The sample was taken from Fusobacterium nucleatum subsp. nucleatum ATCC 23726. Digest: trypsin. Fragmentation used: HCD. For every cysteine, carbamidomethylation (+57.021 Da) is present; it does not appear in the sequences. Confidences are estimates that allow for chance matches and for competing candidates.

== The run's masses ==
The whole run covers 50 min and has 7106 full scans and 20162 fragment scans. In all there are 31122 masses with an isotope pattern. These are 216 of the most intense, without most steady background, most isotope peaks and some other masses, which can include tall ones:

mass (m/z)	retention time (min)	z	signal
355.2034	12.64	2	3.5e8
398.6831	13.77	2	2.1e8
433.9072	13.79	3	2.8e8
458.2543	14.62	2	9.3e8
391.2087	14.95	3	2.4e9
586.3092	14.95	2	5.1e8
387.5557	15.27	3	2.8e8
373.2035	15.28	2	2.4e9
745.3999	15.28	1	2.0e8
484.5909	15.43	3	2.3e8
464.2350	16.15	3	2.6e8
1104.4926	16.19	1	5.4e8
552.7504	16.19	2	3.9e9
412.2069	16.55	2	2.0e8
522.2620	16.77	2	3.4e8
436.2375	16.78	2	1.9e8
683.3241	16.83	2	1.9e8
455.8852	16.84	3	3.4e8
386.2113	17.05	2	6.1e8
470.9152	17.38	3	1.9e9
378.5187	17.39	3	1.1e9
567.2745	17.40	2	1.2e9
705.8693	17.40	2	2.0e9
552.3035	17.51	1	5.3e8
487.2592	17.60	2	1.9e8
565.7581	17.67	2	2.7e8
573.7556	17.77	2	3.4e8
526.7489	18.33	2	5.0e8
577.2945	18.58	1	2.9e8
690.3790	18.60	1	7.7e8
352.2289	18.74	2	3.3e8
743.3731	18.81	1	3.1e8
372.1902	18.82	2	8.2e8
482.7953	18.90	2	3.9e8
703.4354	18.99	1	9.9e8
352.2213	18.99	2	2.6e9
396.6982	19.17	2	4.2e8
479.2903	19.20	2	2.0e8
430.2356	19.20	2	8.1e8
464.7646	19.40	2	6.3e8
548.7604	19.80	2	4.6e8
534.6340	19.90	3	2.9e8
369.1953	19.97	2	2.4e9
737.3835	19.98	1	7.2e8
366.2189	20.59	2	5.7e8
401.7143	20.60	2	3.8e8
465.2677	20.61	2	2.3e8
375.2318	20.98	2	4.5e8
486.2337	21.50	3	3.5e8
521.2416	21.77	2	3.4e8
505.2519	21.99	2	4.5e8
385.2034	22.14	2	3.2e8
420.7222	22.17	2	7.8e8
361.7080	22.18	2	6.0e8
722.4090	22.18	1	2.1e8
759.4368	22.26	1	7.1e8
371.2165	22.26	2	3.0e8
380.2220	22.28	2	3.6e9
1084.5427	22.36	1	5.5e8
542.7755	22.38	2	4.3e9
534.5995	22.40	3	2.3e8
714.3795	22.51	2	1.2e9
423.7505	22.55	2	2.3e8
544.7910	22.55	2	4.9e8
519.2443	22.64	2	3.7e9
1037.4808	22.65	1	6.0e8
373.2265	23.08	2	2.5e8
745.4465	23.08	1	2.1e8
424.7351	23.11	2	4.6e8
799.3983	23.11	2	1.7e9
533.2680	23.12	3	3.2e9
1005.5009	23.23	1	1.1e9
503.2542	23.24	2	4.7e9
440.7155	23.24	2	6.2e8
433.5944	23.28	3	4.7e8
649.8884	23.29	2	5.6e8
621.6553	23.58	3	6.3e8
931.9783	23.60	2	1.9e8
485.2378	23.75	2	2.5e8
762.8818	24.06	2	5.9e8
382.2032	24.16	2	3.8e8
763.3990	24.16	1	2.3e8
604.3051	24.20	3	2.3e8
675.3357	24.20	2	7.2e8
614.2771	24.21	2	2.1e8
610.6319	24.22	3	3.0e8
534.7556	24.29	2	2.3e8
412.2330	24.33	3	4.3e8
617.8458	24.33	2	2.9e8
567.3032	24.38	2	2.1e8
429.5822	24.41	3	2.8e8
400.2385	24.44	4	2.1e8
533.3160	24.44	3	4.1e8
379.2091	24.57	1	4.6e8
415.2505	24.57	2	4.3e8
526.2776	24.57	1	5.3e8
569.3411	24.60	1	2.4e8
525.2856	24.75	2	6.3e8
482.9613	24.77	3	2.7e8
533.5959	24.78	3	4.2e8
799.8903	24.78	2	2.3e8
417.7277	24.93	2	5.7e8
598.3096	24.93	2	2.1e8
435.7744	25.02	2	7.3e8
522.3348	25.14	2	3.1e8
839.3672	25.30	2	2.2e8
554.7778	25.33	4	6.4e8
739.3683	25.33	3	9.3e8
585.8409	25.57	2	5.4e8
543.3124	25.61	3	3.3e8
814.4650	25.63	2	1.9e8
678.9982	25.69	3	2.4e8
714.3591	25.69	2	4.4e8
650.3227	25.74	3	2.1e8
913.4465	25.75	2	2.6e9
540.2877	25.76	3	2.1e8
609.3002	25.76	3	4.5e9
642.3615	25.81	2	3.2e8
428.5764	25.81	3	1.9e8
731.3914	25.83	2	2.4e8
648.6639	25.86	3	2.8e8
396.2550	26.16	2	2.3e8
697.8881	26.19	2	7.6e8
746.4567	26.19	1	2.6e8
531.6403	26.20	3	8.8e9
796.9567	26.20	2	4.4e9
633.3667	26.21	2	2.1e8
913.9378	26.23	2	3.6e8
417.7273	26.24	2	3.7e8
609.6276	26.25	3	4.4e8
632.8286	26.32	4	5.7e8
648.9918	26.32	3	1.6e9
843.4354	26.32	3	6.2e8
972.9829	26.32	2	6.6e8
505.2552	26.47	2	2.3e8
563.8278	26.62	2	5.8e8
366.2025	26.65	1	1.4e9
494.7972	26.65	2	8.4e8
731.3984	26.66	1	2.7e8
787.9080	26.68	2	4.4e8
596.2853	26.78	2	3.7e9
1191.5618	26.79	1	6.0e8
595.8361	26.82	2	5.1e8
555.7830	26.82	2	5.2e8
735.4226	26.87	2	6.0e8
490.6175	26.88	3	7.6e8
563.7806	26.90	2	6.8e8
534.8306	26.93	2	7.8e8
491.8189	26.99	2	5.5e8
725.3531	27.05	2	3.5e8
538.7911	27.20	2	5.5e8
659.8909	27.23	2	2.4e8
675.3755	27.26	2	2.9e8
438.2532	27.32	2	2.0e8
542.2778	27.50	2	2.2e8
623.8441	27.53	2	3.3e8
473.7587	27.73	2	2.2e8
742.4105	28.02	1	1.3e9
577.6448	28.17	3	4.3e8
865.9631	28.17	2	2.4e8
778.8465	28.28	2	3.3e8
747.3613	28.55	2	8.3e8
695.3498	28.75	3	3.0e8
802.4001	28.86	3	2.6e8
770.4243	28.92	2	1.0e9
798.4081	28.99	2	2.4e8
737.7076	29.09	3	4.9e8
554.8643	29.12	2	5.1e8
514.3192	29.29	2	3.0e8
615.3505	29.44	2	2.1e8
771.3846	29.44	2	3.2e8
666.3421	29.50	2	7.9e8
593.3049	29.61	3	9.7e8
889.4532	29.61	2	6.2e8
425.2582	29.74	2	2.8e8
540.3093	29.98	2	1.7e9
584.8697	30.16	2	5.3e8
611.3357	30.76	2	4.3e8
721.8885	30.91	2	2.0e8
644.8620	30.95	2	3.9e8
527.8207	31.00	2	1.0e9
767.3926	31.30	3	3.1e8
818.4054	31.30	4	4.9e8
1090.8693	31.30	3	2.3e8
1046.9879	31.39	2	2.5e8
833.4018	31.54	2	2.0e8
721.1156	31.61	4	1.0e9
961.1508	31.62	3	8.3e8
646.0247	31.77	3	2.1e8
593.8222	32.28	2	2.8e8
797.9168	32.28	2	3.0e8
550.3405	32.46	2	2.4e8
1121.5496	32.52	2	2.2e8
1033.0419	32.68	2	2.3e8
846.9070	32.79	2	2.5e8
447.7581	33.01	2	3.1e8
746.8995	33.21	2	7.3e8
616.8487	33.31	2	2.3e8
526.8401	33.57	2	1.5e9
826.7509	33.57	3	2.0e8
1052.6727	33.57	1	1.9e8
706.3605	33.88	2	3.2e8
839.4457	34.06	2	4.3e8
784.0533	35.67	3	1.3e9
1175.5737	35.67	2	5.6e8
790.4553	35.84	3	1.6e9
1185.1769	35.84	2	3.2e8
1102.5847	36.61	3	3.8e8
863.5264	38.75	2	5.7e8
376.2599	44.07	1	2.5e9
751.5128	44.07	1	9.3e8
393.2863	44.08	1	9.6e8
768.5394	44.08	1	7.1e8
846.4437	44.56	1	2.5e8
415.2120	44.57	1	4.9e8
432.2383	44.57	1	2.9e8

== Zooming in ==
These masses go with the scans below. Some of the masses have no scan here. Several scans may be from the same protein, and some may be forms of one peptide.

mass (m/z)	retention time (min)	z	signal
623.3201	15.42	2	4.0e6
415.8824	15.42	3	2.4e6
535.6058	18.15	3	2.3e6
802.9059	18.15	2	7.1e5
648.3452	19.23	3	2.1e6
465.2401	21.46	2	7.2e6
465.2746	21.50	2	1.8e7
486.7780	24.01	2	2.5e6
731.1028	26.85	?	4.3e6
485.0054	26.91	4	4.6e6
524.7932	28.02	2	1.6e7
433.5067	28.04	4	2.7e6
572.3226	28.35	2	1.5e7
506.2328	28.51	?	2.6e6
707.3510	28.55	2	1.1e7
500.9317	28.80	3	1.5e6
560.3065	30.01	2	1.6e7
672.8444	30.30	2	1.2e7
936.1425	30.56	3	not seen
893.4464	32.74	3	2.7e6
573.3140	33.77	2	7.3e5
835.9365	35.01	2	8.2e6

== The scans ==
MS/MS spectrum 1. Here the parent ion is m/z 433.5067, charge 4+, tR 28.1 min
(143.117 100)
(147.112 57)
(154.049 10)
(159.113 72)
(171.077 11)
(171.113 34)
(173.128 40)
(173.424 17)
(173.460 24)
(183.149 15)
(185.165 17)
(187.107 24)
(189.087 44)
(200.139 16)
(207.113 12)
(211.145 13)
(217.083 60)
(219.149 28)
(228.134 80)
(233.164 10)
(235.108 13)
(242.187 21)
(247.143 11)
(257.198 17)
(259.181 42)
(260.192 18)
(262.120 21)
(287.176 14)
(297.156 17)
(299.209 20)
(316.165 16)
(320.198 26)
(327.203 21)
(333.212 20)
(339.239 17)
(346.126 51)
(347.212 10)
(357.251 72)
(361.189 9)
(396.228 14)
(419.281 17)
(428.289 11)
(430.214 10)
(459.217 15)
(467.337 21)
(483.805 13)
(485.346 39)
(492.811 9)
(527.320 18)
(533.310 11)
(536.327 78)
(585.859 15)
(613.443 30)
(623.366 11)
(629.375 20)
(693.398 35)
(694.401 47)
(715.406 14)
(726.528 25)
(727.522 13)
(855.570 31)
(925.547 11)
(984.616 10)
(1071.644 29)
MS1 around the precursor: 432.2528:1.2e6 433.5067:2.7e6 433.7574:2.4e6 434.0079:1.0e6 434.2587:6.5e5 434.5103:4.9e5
Best hit: GGIVFSVSEELKKPIK (prob. 99%)
From: Signal recognition particle receptor FtsY (ftsY, D5RCM6)
Matched peaks: 147.112: y1 | 200.139: a3 | 228.134: b3 | 242.187: y2-H2O | 299.209: a4 | 327.203: b4 | 339.239: y3-H2O | 346.126: internal SEE | 357.251: y3 | 419.281: y7-H2O++ | 428.289: y7++ | 467.337: y4-H2O | 483.805: y8-H2O++ | 485.346: y4 | 492.811: y8++ | 527.320: y9-H2O++ | 536.327: y9++ | 585.859: y10++ | 613.443: y5 | 629.375: y11++ | 694.401: y12-NH3++ | 726.528: y6 | 855.570: y7 | 984.616: y8 | 1071.644: y9

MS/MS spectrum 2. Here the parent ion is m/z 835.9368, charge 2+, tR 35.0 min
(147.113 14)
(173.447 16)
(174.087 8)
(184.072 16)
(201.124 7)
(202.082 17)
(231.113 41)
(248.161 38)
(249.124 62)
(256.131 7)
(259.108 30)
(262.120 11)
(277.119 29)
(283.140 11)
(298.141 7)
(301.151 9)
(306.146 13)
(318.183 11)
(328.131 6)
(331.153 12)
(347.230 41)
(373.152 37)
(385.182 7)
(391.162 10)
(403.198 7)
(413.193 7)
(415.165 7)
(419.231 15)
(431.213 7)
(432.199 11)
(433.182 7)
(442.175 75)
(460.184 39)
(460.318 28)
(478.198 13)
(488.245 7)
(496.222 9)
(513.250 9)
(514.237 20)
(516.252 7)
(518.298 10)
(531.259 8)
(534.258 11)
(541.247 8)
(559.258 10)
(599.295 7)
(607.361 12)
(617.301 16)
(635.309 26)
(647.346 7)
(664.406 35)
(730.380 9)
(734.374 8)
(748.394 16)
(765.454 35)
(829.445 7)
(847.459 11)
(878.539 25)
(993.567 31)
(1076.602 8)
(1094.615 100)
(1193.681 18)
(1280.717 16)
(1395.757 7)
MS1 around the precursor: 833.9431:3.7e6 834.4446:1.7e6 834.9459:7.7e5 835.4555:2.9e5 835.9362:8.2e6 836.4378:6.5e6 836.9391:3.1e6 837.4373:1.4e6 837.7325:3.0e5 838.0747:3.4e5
Best hit: EFNSVTDLTGFIVTK (prob. 99%)
From: Signal recognition particle receptor FtsY (ftsY, D5RCM6)
Matched peaks: 147.113: y1 | 174.087: internal NS-CO | 184.072: internal NS-H2O | 201.124: internal VT | 202.082: internal NS | 248.161: y2 | 249.124: a2 | 259.108: b2-H2O | 262.120: internal FN | 277.119: b2 | 283.140: internal NSV-H2O | 301.151: internal NSV | 306.146: internal TGF | 318.183: internal GFI | 347.230: y3 | 373.152: b3-H2O | 391.162: b3 | 419.231: internal LTGF | 431.213: internal TDLT | 460.184: b4-H2O | 460.318: y4 | 478.198: b4 | 559.258: b5-H2O | 664.406: y6 | 765.454: y7 | 878.539: y8 | 993.567: y9 | 1076.602: y10-H2O | 1094.615: y10 | 1193.681: y11 | 1280.717: y12

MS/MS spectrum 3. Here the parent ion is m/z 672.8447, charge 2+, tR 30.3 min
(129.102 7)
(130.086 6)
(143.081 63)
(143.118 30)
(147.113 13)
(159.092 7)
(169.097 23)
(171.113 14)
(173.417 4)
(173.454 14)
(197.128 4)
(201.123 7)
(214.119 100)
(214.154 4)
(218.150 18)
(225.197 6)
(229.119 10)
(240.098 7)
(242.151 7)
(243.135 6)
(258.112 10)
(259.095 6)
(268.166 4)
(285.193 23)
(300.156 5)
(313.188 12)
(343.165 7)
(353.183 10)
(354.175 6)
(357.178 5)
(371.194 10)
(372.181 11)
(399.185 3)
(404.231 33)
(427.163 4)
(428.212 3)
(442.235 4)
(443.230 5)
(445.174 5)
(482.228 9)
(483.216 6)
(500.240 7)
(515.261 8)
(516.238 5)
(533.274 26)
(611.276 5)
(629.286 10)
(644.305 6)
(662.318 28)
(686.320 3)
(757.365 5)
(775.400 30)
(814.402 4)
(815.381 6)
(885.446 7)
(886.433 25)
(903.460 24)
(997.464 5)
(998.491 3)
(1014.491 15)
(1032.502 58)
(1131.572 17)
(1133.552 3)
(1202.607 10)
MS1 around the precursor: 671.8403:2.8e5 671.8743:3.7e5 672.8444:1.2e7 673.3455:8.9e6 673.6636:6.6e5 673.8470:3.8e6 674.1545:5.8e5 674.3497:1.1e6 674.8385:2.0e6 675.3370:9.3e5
Best hit: AAAVEQLEEWAK (prob. 99%)
From: Signal recognition particle receptor FtsY (ftsY, D5RCM6)
Matched peaks: 129.102: y1-H2O | 130.086: y1-NH3 | 143.081: b2 | 143.118: internal AV-CO | 147.113: y1 | 159.092: imm. W | 171.113: internal AV | 201.123: y2-NH3 | 214.119: b3 | 214.154: internal QL-CO | 218.150: y2 | 229.119: internal VE | 240.098: internal EQ-H2O | 242.151: internal QL | 243.135: internal LE | 258.112: internal EQ | 259.095: internal EE | 285.193: a4 | 300.156: internal AVE | 313.188: b4 | 353.183: internal EQL-H2O | 357.178: internal VEQ | 371.194: internal EQL | 404.231: y3 | 427.163: internal EEW-H2O | 428.212: internal AVEQ | 442.235: b5 | 443.230: y7-H2O++ | 445.174: internal EEW | 500.240: internal EQLE | 515.261: y4-H2O | 533.274: y4 | 644.305: y5-H2O | 662.318: y5 | 775.400: y6 | 885.446: y7-H2O | 886.433: y7-NH3 | 903.460: y7 | 1014.491: y8-H2O | 1032.502: y8 | 1131.572: y9 | 1202.607: y10

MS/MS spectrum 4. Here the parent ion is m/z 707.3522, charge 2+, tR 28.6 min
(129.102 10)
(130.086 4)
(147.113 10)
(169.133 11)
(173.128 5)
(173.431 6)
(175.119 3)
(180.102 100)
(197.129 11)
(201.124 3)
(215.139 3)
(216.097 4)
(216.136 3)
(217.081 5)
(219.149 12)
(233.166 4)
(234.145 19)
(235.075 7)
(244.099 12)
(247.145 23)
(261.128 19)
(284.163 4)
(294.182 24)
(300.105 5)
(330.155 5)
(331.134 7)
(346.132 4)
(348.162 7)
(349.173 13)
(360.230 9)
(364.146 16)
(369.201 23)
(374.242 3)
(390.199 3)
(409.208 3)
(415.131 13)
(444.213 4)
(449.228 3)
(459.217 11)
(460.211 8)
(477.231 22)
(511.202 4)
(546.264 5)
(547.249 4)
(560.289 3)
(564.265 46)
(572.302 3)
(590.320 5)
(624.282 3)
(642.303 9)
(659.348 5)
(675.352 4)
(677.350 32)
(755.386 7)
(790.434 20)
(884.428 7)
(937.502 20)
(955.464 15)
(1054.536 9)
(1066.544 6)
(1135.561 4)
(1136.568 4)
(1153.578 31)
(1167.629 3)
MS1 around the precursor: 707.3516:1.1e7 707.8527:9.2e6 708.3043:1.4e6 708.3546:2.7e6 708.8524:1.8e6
Best hit: LM[Oxidation]SEFLLSQDSK (prob. 99%)
From: Signal recognition particle receptor FtsY (ftsY, D5RCM6)
Matched peaks: 129.102: y1-H2O | 130.086: y1-NH3 | 147.113: y1 | 173.128: internal LS-CO | 197.129: b2-CH4SO | 201.124: internal LS | 216.097: internal SQ | 216.136: y2-H2O | 217.081: internal SE | 234.145: y2 | 235.075: internal M[Oxidation]S | 261.128: b2 | 284.163: b3-CH4SO | 348.162: b3 | 349.173: y3 | 374.242: internal FLL | 444.213: internal LSQD | 459.217: y4-H2O | 460.211: y4-NH3 | 477.231: y4 | 564.265: y5 | 642.303: y11-NH3++ | 675.352: parent-CH4SO++ | 677.350: y6 | 790.434: y7 | 937.502: y8 | 1066.544: y9 | 1135.561: y10-H2O | 1136.568: y10-H2O M+1 | 1153.578: y10

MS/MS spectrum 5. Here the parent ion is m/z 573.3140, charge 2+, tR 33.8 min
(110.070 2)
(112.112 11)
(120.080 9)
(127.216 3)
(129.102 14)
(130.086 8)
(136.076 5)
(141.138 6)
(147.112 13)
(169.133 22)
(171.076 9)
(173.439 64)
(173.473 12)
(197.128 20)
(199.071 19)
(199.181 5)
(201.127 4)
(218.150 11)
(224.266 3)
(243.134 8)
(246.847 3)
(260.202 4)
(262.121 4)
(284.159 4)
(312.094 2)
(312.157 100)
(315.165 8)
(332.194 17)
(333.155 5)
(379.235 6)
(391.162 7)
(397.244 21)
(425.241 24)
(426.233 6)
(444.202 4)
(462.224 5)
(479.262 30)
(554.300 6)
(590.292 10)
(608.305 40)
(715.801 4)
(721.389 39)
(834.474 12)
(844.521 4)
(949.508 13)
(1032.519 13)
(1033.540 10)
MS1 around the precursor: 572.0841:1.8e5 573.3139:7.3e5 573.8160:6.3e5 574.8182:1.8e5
Best hit: [Delta:H(2)C(2)]-IGDLIEFNAK (prob. 90%)
From: Signal recognition particle receptor FtsY (ftsY, D5RCM6)
Matched peaks: 112.112: a1 | 120.080: imm. F | 129.102: y1-H2O | 130.086: y1-NH3 | 147.112: y1 | 169.133: a2 | 197.128: b2 | 201.127: y2-NH3 | 218.150: y2 | 243.134: internal IE | 262.121: internal FN | 284.159: a3 | 312.157: b3 | 315.165: y3-NH3 | 332.194: y3 | 333.155: internal FNA | 391.162: internal EFN | 397.244: a4 | 425.241: b4 | 479.262: y4 | 590.292: y5-H2O | 608.305: y5 | 721.389: y6 | 834.474: y7 | 949.508: y8

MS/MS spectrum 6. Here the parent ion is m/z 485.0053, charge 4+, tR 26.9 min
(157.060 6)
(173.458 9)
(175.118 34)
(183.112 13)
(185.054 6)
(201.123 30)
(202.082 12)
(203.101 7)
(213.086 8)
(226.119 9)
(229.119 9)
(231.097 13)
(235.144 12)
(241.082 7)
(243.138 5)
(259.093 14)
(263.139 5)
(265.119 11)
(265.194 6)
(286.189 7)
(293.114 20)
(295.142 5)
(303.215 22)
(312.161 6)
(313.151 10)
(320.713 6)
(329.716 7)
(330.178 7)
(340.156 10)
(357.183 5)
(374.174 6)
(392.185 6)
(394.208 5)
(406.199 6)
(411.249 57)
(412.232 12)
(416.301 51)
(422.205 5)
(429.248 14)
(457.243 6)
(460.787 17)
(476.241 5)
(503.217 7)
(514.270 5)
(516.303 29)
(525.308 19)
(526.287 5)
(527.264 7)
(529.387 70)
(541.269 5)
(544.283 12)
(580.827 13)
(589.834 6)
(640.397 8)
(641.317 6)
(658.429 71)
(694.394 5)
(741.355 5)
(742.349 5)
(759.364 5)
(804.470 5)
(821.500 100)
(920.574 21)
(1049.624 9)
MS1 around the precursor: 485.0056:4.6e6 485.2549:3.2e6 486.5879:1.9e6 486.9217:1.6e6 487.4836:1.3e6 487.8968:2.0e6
Best hit: SNKVDNTEEVYEILKR (prob. 99%)
From: Signal recognition particle receptor FtsY (ftsY, D5RCM6)
Matched peaks: 175.118: y1 | 185.054: b2-NH3 | 201.123: internal EV-CO | 202.082: b2 | 229.119: internal EV | 231.097: internal TE | 235.144: internal VY-CO | 241.082: internal EE-H2O | 259.093: internal EE | 263.139: internal VY | 265.119: internal YE-CO | 265.194: y4++ | 286.189: y2-NH3 | 293.114: internal YE | 303.215: y2 | 312.161: b3-H2O | 313.151: b3-NH3 | 320.713: y5-H2O++ | 329.716: y5++ | 330.178: b3 | 374.174: internal EVY-H2O | 392.185: internal EVY | 406.199: internal YEI | 411.249: y6++ | 416.301: y3 | 429.248: b4 | 457.243: internal NKVD | 460.787: y7++ | 516.303: y8-H2O++ | 525.308: y8++ | 529.387: y4 | 544.283: b5 | 580.827: y9-H2O++ | 589.834: y9++ | 658.429: y5 | 741.355: b7-H2O | 742.349: b7-NH3 | 759.364: b7 | 804.470: y6-NH3 | 821.500: y6 | 920.574: y7 | 1049.624: y8

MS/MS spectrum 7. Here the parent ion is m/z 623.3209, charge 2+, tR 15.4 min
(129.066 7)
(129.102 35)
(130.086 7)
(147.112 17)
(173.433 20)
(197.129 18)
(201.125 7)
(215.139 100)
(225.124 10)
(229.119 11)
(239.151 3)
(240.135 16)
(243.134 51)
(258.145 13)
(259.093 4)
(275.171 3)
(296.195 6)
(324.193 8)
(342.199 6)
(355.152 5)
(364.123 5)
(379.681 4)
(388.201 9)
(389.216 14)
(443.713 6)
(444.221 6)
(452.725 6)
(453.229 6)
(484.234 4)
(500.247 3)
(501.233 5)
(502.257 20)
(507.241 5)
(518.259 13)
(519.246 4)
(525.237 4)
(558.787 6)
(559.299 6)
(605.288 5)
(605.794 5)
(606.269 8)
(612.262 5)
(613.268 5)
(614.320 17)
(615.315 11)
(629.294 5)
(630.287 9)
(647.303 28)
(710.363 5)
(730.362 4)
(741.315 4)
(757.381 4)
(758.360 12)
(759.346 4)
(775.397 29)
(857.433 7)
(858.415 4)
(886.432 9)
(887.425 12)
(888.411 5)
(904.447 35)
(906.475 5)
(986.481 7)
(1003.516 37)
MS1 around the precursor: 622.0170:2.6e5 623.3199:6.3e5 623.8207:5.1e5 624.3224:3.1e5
Best hit: EIVEKEENQK (prob. 99%)
From: Signal recognition particle receptor FtsY (ftsY, D5RCM6)
Matched peaks: 129.102: y1-H2O | 130.086: y1-NH3 | 147.112: y1 | 201.125: internal VE-CO | 215.139: a2 | 225.124: b2-H2O | 229.119: internal VE | 243.134: b2 | 258.145: y2-NH3 | 259.093: internal EE | 275.171: y2 | 324.193: b3-H2O | 342.199: b3 | 379.681: y6-NH3++ | 388.201: y6++ | 389.216: y3 | 443.713: y7-H2O++ | 452.725: y7++ | 453.229: b4-H2O | 500.247: y4-H2O | 501.233: y4-NH3 | 502.257: y8++ | 518.259: y4 | 558.787: y9++ | 614.320: parent-H2O++ | 629.294: y5-H2O | 647.303: y5 | 710.363: b6-H2O | 757.381: y6-H2O | 758.360: y6-NH3 | 775.397: y6 | 857.433: b7 | 886.432: y7-H2O | 887.425: y7-NH3 | 904.447: y7 | 986.481: y8-NH3 | 1003.516: y8

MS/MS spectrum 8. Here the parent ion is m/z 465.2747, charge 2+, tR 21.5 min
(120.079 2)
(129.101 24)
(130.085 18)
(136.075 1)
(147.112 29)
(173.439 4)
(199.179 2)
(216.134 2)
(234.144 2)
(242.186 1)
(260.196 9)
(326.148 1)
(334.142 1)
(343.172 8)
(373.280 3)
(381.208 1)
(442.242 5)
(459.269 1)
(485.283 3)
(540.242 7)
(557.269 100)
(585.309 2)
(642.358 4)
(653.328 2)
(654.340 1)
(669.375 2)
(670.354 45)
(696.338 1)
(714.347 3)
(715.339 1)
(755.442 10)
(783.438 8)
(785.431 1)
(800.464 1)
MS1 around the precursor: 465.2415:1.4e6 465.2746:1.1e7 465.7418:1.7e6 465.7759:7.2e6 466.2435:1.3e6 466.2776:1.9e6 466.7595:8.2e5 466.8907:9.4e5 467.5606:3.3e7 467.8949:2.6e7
Best hit: RADVDIIK (prob. 99%)
From: Signal recognition particle receptor FtsY (ftsY, D5RCM6)
Matched peaks: 129.101: y1-H2O | 130.085: y1-NH3 | 147.112: y1 | 242.186: y2-H2O | 260.196: y2 | 326.148: b3-NH3 | 343.172: b3 | 373.280: y3 | 442.242: b4 | 540.242: b5-NH3 | 557.269: b5 | 642.358: a6 | 653.328: b6-NH3 | 670.354: b6 | 755.442: a7 | 783.438: b7

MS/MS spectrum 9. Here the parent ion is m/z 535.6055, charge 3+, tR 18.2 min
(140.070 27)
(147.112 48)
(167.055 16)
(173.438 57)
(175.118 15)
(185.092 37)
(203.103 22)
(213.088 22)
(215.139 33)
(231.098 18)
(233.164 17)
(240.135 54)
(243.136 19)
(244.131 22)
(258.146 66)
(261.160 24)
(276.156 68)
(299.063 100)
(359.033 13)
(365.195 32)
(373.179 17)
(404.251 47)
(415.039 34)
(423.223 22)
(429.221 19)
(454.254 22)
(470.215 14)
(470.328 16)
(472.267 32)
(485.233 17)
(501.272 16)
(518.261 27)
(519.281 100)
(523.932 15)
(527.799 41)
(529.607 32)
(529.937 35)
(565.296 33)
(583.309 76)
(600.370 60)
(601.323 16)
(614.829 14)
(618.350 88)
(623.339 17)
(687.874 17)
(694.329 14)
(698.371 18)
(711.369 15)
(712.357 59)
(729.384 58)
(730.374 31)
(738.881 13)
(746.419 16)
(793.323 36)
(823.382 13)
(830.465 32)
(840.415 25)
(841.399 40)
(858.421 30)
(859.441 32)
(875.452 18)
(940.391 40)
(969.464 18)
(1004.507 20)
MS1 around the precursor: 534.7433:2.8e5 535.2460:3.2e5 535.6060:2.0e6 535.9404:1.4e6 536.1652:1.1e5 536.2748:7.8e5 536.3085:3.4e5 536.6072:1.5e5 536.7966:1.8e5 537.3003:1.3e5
Best hit: ETEKIEEQVDKEK (prob. 99%)
From: Signal recognition particle receptor FtsY (ftsY, D5RCM6)
Matched peaks: 147.112: y1 | 203.103: a2 | 213.088: b2-H2O | 215.139: internal IE-CO | 231.098: b2 | 243.136: internal IE | 244.131: internal DK | 258.146: y2-H2O | 276.156: y2 | 365.195: y6-NH3++ | 404.251: y3 | 429.221: y7-H2O++ | 485.233: b8-H2O++ | 501.272: y4-H2O | 519.281: y4 | 529.607: parent-H2O+++ | 529.937: parent-NH3+++ | 583.309: b5-H2O | 601.323: b5 | 614.829: y10-NH3++ | 618.350: y5 | 623.339: y10++ | 687.874: y11++ | 712.357: b6-H2O | 729.384: y6-NH3 | 730.374: b6 | 746.419: y6 | 841.399: b7-H2O | 858.421: y7-NH3 | 875.452: y7 | 969.464: b8-H2O | 1004.507: y8

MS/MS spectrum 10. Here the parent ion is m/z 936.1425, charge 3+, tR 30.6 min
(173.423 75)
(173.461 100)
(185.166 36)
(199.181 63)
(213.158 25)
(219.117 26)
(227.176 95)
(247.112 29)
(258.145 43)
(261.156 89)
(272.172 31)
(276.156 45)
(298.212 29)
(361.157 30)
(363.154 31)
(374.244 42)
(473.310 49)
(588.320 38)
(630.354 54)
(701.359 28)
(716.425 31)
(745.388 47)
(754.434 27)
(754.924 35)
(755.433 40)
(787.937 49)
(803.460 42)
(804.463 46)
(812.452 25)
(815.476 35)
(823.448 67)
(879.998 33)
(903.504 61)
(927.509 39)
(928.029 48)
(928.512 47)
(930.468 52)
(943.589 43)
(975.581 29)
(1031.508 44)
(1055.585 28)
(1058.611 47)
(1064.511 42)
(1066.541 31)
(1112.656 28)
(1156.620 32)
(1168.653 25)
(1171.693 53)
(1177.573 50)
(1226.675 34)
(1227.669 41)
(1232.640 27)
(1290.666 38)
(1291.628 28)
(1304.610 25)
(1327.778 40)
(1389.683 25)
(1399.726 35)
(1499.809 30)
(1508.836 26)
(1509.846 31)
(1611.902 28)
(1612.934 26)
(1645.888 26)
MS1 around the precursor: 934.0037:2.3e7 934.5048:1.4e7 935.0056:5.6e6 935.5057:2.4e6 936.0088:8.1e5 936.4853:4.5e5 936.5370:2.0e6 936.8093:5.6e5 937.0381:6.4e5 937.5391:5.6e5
Best hit: KIGEQEYESLLVIDGTTGQN[Deamidated]GLNQAK (prob. 85%) or other (prob. 15%)
From: Signal recognition particle receptor FtsY (ftsY, D5RCM6)
Matched peaks: 630.354: y6 | 745.388: y7 | 930.468: y9 | 1031.508: y10 | 1177.573: b10 | 1290.666: b11 | 1304.610: y13

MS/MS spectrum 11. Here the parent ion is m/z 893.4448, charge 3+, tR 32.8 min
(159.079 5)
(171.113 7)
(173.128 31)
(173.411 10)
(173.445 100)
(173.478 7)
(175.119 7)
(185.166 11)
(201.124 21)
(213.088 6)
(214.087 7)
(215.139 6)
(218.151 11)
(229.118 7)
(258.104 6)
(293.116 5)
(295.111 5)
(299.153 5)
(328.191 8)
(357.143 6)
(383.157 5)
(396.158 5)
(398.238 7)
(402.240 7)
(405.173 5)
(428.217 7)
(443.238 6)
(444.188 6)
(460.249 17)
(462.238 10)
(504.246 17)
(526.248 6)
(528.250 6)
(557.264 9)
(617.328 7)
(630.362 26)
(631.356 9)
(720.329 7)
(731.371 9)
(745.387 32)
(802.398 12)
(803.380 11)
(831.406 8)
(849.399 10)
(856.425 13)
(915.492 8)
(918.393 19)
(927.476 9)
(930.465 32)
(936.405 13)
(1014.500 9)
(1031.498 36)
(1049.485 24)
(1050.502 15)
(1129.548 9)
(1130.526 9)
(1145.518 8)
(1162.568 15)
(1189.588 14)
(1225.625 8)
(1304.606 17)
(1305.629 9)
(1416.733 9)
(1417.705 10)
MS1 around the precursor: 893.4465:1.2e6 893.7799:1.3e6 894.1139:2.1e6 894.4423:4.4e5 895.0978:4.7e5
Against scan 10, the neutral mass is about 128.09 Da lighter. Shared peaks include scan 10's y6, y7, y9, y10 and y13. Moved by the same mass: that scan's b10 to 1049.485 (b9 here), b11 to 1162.568 (b10 here).
Best hit: IGEQEYESLLVIDGTTGQN[Deamidated]GLNQAK (prob. 99%)
From: Signal recognition particle receptor FtsY (ftsY, D5RCM6)
Matched peaks: 159.079: internal GT | 171.113: b2 | 201.124: y2-NH3 | 218.151: y2 | 229.118: internal ID | 293.116: internal EY | 328.191: internal VID | 428.217: b4 | 460.249: y4 | 557.264: b5 | 630.362: y6 | 720.329: b6 | 745.387: y7 | 856.425: y8-NH3 | 915.492: y18++ | 918.393: b8-H2O | 930.465: y9 | 936.405: b8 | 1014.500: y10-NH3 | 1031.498: y10 | 1049.485: b9 | 1162.568: b10 | 1189.588: y12 | 1304.606: y13 | 1417.705: y14

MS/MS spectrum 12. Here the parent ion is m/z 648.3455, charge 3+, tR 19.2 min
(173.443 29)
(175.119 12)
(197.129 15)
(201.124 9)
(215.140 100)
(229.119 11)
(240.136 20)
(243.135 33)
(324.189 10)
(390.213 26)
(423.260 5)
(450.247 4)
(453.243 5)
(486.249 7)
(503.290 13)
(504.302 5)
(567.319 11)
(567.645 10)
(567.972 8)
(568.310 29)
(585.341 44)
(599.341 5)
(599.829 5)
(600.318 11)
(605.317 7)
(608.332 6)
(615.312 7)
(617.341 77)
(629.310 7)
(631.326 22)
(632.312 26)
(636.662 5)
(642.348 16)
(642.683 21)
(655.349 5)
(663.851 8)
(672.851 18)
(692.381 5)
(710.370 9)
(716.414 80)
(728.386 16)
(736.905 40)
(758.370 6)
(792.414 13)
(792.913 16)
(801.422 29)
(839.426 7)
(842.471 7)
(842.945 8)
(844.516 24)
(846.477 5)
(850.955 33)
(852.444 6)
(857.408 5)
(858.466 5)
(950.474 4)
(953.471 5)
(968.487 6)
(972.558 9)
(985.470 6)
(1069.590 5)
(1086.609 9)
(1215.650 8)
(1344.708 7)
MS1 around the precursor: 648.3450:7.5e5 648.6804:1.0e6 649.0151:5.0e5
Compared with scan 7, the neutral mass is about 697.39 Da heavier. Shared peaks include scan 7's b2. Shifted by that mass: that scan's y1 to 844.516 (y7 here), y2 to 972.558 (y8 here), y3 to 1086.609 (y9 here), y4 to 1215.650 (y10 here), y5 to 1344.708 (y11 here).
Best hit: EIVEKEENQKVNISQR (prob. 99%)
From: Signal recognition particle receptor FtsY (ftsY, D5RCM6)
Matched peaks: 175.119: y1 | 201.124: internal IS | 215.140: a2 | 229.119: internal VE | 243.135: b2 | 324.189: b3-H2O | 390.213: y3 | 453.243: b4-H2O | 486.249: b8++ | 503.290: y4 | 599.341: b5 | 600.318: y5-NH3 | 605.317: b10-H2O++ | 608.332: y10++ | 617.341: y5 | 642.348: parent-H2O+++ | 642.683: parent-NH3+++ | 655.349: b11-NH3++ | 663.851: b11++ | 672.851: y11++ | 710.370: b6-H2O | 716.414: y6 | 728.386: b6 | 736.905: y12++ | 792.414: y13-H2O++ | 792.913: y13-NH3++ | 801.422: y13++ | 839.426: b7-H2O | 844.516: y7 | 850.955: y14++ | 953.471: b8-H2O | 972.558: y8 | 1069.590: y9-NH3 | 1086.609: y9 | 1215.650: y10 | 1344.708: y11

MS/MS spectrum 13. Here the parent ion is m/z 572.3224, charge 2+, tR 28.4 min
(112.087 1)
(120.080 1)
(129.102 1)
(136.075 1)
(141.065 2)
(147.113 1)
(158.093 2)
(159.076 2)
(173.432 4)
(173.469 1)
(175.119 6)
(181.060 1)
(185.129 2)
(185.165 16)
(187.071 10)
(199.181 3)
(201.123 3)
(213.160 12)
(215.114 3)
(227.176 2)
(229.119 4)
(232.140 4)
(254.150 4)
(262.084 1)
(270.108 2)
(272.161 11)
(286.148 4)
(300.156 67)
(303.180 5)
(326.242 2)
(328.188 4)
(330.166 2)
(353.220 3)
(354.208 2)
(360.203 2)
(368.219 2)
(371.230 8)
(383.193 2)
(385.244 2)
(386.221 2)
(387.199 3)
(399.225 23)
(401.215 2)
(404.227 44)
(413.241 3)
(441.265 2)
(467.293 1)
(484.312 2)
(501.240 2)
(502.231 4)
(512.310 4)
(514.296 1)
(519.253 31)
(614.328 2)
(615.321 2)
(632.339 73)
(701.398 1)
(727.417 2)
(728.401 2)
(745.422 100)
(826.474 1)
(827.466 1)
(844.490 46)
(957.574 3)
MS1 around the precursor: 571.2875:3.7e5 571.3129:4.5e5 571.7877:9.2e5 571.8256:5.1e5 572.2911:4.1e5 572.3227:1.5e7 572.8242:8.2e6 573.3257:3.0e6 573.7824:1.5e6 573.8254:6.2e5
Best hit: ADIVIIDTAGR (prob. 99%)
From: Signal recognition particle receptor FtsY (ftsY, D5RCM6)
Matched peaks: 112.087: imm. R-NH3 | 158.093: y1-NH3 | 159.076: a2 | 175.119: y1 | 185.165: internal IV-CO | 187.071: b2 | 199.181: internal II-CO | 201.123: internal DI-CO | 213.160: internal IV | 215.114: y2-NH3 | 227.176: internal II | 229.119: internal DI | 232.140: y2 | 272.161: a3 | 286.148: y3-NH3 | 300.156: b3 | 303.180: y3 | 326.242: internal IVI | 328.188: internal DIV | 330.166: internal IDT | 371.230: a4 | 387.199: y4-NH3 | 399.225: b4 | 404.227: y4 | 484.312: a5 | 501.240: y5-H2O | 502.231: y5-NH3 | 512.310: b5 | 519.253: y5 | 614.328: y6-H2O | 632.339: y6 | 727.417: y7-H2O | 728.401: y7-NH3 | 745.422: y7 | 826.474: y8-H2O | 827.466: y8-NH3 | 844.490: y8 | 957.574: y9

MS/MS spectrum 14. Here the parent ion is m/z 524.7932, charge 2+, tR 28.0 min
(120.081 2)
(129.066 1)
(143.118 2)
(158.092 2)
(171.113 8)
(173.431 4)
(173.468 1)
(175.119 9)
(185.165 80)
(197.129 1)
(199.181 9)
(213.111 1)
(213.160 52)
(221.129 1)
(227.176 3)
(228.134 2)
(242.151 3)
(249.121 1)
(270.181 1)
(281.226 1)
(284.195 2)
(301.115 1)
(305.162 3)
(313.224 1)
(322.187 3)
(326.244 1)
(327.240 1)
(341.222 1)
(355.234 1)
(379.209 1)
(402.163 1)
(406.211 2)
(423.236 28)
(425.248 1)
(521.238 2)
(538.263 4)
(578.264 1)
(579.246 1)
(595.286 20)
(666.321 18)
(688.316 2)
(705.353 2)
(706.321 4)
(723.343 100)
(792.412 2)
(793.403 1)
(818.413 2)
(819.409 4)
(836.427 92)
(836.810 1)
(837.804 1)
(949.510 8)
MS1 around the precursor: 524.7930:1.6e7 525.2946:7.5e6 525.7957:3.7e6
Best hit: VLLGAGDTFR (prob. 99%)
From: Signal recognition particle receptor FtsY (ftsY, D5RCM6)
Matched peaks: 120.081: imm. F | 129.066: internal GA | 143.118: internal LG-CO | 158.092: y1-NH3 | 171.113: internal LG | 175.119: y1 | 185.165: a2 | 199.181: internal LL-CO | 213.160: b2 | 221.129: internal TF-CO | 227.176: internal LL | 242.151: internal LGA | 249.121: internal TF | 284.195: internal LLG | 301.115: internal GAGD | 305.162: y2-NH3 | 322.187: y2 | 326.244: b3 | 355.234: internal LLGA | 406.211: y3-NH3 | 423.236: y3 | 521.238: y4-NH3 | 538.263: y4 | 595.286: y5 | 666.321: y6 | 706.321: y7-NH3 | 723.343: y7 | 818.413: y8-H2O | 836.427: y8 | 949.510: y9

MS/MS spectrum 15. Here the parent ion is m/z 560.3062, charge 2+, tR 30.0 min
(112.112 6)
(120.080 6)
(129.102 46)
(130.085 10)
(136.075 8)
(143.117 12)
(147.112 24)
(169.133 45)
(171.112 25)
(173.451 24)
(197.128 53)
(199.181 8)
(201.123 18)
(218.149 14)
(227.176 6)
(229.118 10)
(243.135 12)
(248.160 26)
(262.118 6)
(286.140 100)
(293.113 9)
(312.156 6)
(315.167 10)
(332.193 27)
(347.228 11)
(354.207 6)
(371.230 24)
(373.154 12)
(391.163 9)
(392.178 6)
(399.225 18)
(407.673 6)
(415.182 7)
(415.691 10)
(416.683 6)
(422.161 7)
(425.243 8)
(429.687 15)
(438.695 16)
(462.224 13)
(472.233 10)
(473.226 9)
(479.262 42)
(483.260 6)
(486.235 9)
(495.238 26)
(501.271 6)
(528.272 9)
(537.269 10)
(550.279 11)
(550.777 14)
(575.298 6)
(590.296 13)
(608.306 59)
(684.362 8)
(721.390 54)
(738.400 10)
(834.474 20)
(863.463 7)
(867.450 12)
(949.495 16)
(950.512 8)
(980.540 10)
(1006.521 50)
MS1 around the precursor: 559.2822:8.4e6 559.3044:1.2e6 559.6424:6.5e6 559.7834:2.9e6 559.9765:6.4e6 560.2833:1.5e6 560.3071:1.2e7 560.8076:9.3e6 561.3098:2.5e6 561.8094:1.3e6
Relative to scan 5, this peptide measures about 26.02 Da lighter. Shared peaks include that scan's y1, y2, y3, y4, y5, y6, y7 and y8. Shifted by that mass: scan 5's b2 to 171.112, b3 to 286.140, b4 to 399.225.
Best hit: IGDLIEFNAK (prob. 99%)
From: Signal recognition particle receptor FtsY (ftsY, D5RCM6)
Matched peaks: 120.080: imm. F | 129.102: y1-H2O | 130.085: y1-NH3 | 143.117: a2 | 147.112: y1 | 171.112: b2 | 199.181: internal LI-CO | 201.123: y2-NH3 | 218.149: y2 | 227.176: internal LI | 229.118: internal DL | 243.135: internal IE | 262.118: internal FN | 286.140: b3 | 315.167: y3-NH3 | 332.193: y3 | 371.230: a4 | 391.163: internal EFN | 399.225: b4 | 479.262: y4 | 590.296: y5-H2O | 608.306: y5 | 721.390: y6 | 834.474: y7 | 949.495: y8 | 1006.521: y9

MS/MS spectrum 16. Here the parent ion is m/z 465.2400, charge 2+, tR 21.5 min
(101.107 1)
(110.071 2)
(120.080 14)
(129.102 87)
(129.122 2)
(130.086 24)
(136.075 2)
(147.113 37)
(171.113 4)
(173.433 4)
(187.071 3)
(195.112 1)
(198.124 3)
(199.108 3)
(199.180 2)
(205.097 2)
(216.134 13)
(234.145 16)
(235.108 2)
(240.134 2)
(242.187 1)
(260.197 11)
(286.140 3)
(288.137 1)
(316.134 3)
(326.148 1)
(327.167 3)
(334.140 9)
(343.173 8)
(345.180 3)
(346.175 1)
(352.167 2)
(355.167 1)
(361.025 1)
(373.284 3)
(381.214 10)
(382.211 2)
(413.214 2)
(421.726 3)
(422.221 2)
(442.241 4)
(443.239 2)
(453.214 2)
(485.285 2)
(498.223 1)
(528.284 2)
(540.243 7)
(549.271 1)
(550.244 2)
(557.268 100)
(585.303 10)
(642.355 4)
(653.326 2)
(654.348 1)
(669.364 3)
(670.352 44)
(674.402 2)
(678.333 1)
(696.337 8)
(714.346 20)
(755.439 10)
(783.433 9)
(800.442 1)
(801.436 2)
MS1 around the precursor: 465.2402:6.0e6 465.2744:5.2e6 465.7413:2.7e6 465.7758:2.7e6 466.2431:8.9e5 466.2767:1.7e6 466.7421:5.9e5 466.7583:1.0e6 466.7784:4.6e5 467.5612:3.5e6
Best hit: SKEGFFSK (prob. 99%)
From: Signal recognition particle receptor FtsY (ftsY, D5RCM6)
Matched peaks: 101.107: imm. K | 120.080: imm. F | 129.102: y1-H2O | 130.086: y1-NH3 | 147.113: y1 | 198.124: b2-H2O | 199.108: b2-NH3 | 216.134: b2 | 234.145: y2 | 327.167: b3-H2O | 334.140: internal EGF | 345.180: b3 | 352.167: internal GFF | 381.214: y3 | 413.214: y7-NH3++ | 421.726: y7++ | 528.284: y4 | 549.271: b5 | 585.303: y5 | 696.337: b6 | 714.346: y6
Likely also present: RADVDIIK/2 at m/z 465.27, with 260.197: y2 | 343.173: b3 | 373.284: y3 | 442.241: b4 | 557.268: b5 | 670.352: b6 | 783.433: b7

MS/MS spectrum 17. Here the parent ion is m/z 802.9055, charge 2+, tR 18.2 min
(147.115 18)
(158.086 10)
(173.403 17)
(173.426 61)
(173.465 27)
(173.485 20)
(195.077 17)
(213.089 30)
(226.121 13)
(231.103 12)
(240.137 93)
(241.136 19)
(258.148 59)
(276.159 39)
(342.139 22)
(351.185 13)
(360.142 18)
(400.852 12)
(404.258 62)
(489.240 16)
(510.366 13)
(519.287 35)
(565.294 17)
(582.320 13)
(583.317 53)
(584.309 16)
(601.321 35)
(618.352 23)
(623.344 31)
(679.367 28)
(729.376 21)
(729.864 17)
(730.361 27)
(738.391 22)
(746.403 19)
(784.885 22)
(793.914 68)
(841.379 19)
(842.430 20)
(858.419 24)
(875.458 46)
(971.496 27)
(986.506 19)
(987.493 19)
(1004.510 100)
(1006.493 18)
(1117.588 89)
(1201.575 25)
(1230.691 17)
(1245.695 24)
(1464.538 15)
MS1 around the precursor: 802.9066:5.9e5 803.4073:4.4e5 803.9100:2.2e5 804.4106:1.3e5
Same neutral mass as scan 9, in a different charge state and at about the same time. The peaks in common include that scan's y2, y3, y4, y5, y6, y7, y8 and y10++.
Best hit: ETEKIEEQVDKEK (prob. 99%)
From: Signal recognition particle receptor FtsY (ftsY, D5RCM6)
Matched peaks: 147.115: y1 | 213.089: b2-H2O | 231.103: b2 | 258.148: y2-H2O | 276.159: y2 | 342.139: b3-H2O | 360.142: b3 | 404.258: y3 | 519.287: y4 | 583.317: b5-H2O | 584.309: b5-NH3 | 601.321: b5 | 618.352: y5 | 623.344: y10++ | 679.367: y11-NH3++ | 729.376: y6-NH3 | 729.864: b12++ | 730.361: b6 | 738.391: y12++ | 746.403: y6 | 793.914: parent-H2O++ | 858.419: y7-NH3 | 875.458: y7 | 986.506: y8-H2O | 1004.510: y8 | 1117.588: y9 | 1201.575: b10 | 1245.695: y10

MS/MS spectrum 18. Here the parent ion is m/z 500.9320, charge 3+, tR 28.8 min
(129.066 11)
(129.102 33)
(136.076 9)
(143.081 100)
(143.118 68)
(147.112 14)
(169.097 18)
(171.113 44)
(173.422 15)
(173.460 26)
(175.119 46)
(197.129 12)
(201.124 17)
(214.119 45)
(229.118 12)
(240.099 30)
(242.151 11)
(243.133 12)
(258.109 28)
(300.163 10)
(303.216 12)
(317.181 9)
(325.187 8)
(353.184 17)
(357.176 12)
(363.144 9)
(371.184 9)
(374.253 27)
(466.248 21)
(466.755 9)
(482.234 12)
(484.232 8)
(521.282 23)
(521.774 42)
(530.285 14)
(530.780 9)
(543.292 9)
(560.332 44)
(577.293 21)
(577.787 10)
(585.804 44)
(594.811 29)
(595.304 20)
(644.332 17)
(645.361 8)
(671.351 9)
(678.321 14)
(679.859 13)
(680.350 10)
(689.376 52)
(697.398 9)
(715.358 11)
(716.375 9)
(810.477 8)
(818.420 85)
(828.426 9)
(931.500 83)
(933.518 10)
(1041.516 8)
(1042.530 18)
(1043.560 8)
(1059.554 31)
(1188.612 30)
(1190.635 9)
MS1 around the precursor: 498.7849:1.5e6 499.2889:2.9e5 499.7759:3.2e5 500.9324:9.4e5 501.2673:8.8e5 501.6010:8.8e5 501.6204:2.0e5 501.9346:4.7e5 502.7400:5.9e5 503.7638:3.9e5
Compared with scan 3, the neutral mass is about 156.10 Da heavier. Shared peaks include scan 3's b2 and b3. Shifted by that mass: that scan's y1 to 303.216 (y2 here), y2 to 374.253 (y3 here), y3 to 560.332 (y4 here), y4 to 689.376 (y5 here), y5 to 818.420 (y6 here).
Best hit: AAAVEQLEEWAKR (prob. 99%)
From: Signal recognition particle receptor FtsY (ftsY, D5RCM6)
Matched peaks: 143.081: b2 | 143.118: internal AV-CO | 171.113: internal AV | 175.119: y1 | 201.124: internal VE-CO | 214.119: b3 | 229.118: internal VE | 240.099: internal EQ-H2O | 242.151: internal QL | 243.133: internal LE | 258.109: internal EQ | 303.216: y2 | 357.176: internal VEQ | 374.253: y3 | 466.248: y7++ | 521.282: y8-H2O++ | 521.774: y8-NH3++ | 530.285: y8++ | 560.332: y4 | 585.804: y9-H2O++ | 594.811: y9++ | 644.332: y10++ | 671.351: y5-H2O | 679.859: y11++ | 689.376: y5 | 818.420: y6 | 931.500: y7 | 1042.530: y8-NH3 | 1059.554: y8 | 1188.612: y9

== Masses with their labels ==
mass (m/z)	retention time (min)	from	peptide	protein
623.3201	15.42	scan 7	EIVEKEENQK	ftsY
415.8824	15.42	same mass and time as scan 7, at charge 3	EIVEKEENQK	ftsY
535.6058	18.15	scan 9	ETEKIEEQVDKEK	ftsY
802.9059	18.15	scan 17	ETEKIEEQVDKEK	ftsY
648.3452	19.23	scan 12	EIVEKEENQKVNISQR	ftsY
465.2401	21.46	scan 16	SKEGFFSK	ftsY
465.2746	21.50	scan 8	RADVDIIK	ftsY
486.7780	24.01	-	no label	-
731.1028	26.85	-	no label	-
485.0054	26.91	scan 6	SNKVDNTEEVYEILKR	ftsY
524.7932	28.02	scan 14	VLLGAGDTFR	ftsY
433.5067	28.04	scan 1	GGIVFSVSEELKKPIK	ftsY
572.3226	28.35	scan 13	ADIVIIDTAGR	ftsY
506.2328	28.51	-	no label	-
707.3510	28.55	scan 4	LM[Oxidation]SEFLLSQDSK	ftsY
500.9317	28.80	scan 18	AAAVEQLEEWAKR	ftsY
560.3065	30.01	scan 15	IGDLIEFNAK	ftsY
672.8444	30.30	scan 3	AAAVEQLEEWAK	ftsY
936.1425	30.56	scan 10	KIGEQEYESLLVIDGTTGQN[Deamidated]GLNQAK	ftsY
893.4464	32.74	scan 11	IGEQEYESLLVIDGTTGQN[Deamidated]GLNQAK	ftsY
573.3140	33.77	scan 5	[Delta:H(2)C(2)]-IGDLIEFNAK	ftsY
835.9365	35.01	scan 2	EFNSVTDLTGFIVTK	ftsY

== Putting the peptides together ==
- Scans 1, 2, 3, 4, 5, 6, 7, 8, 9, 10, 11, 12, 13, 14, 15, 16, 17 and 18: 16 peptides of Signal recognition particle receptor FtsY (ftsY, D5RCM6). These scans cover residues 12-40, 44-51, 97-124, 163-192, 215-225, 246-286, 293-308 and 316-325 of its 333 residues.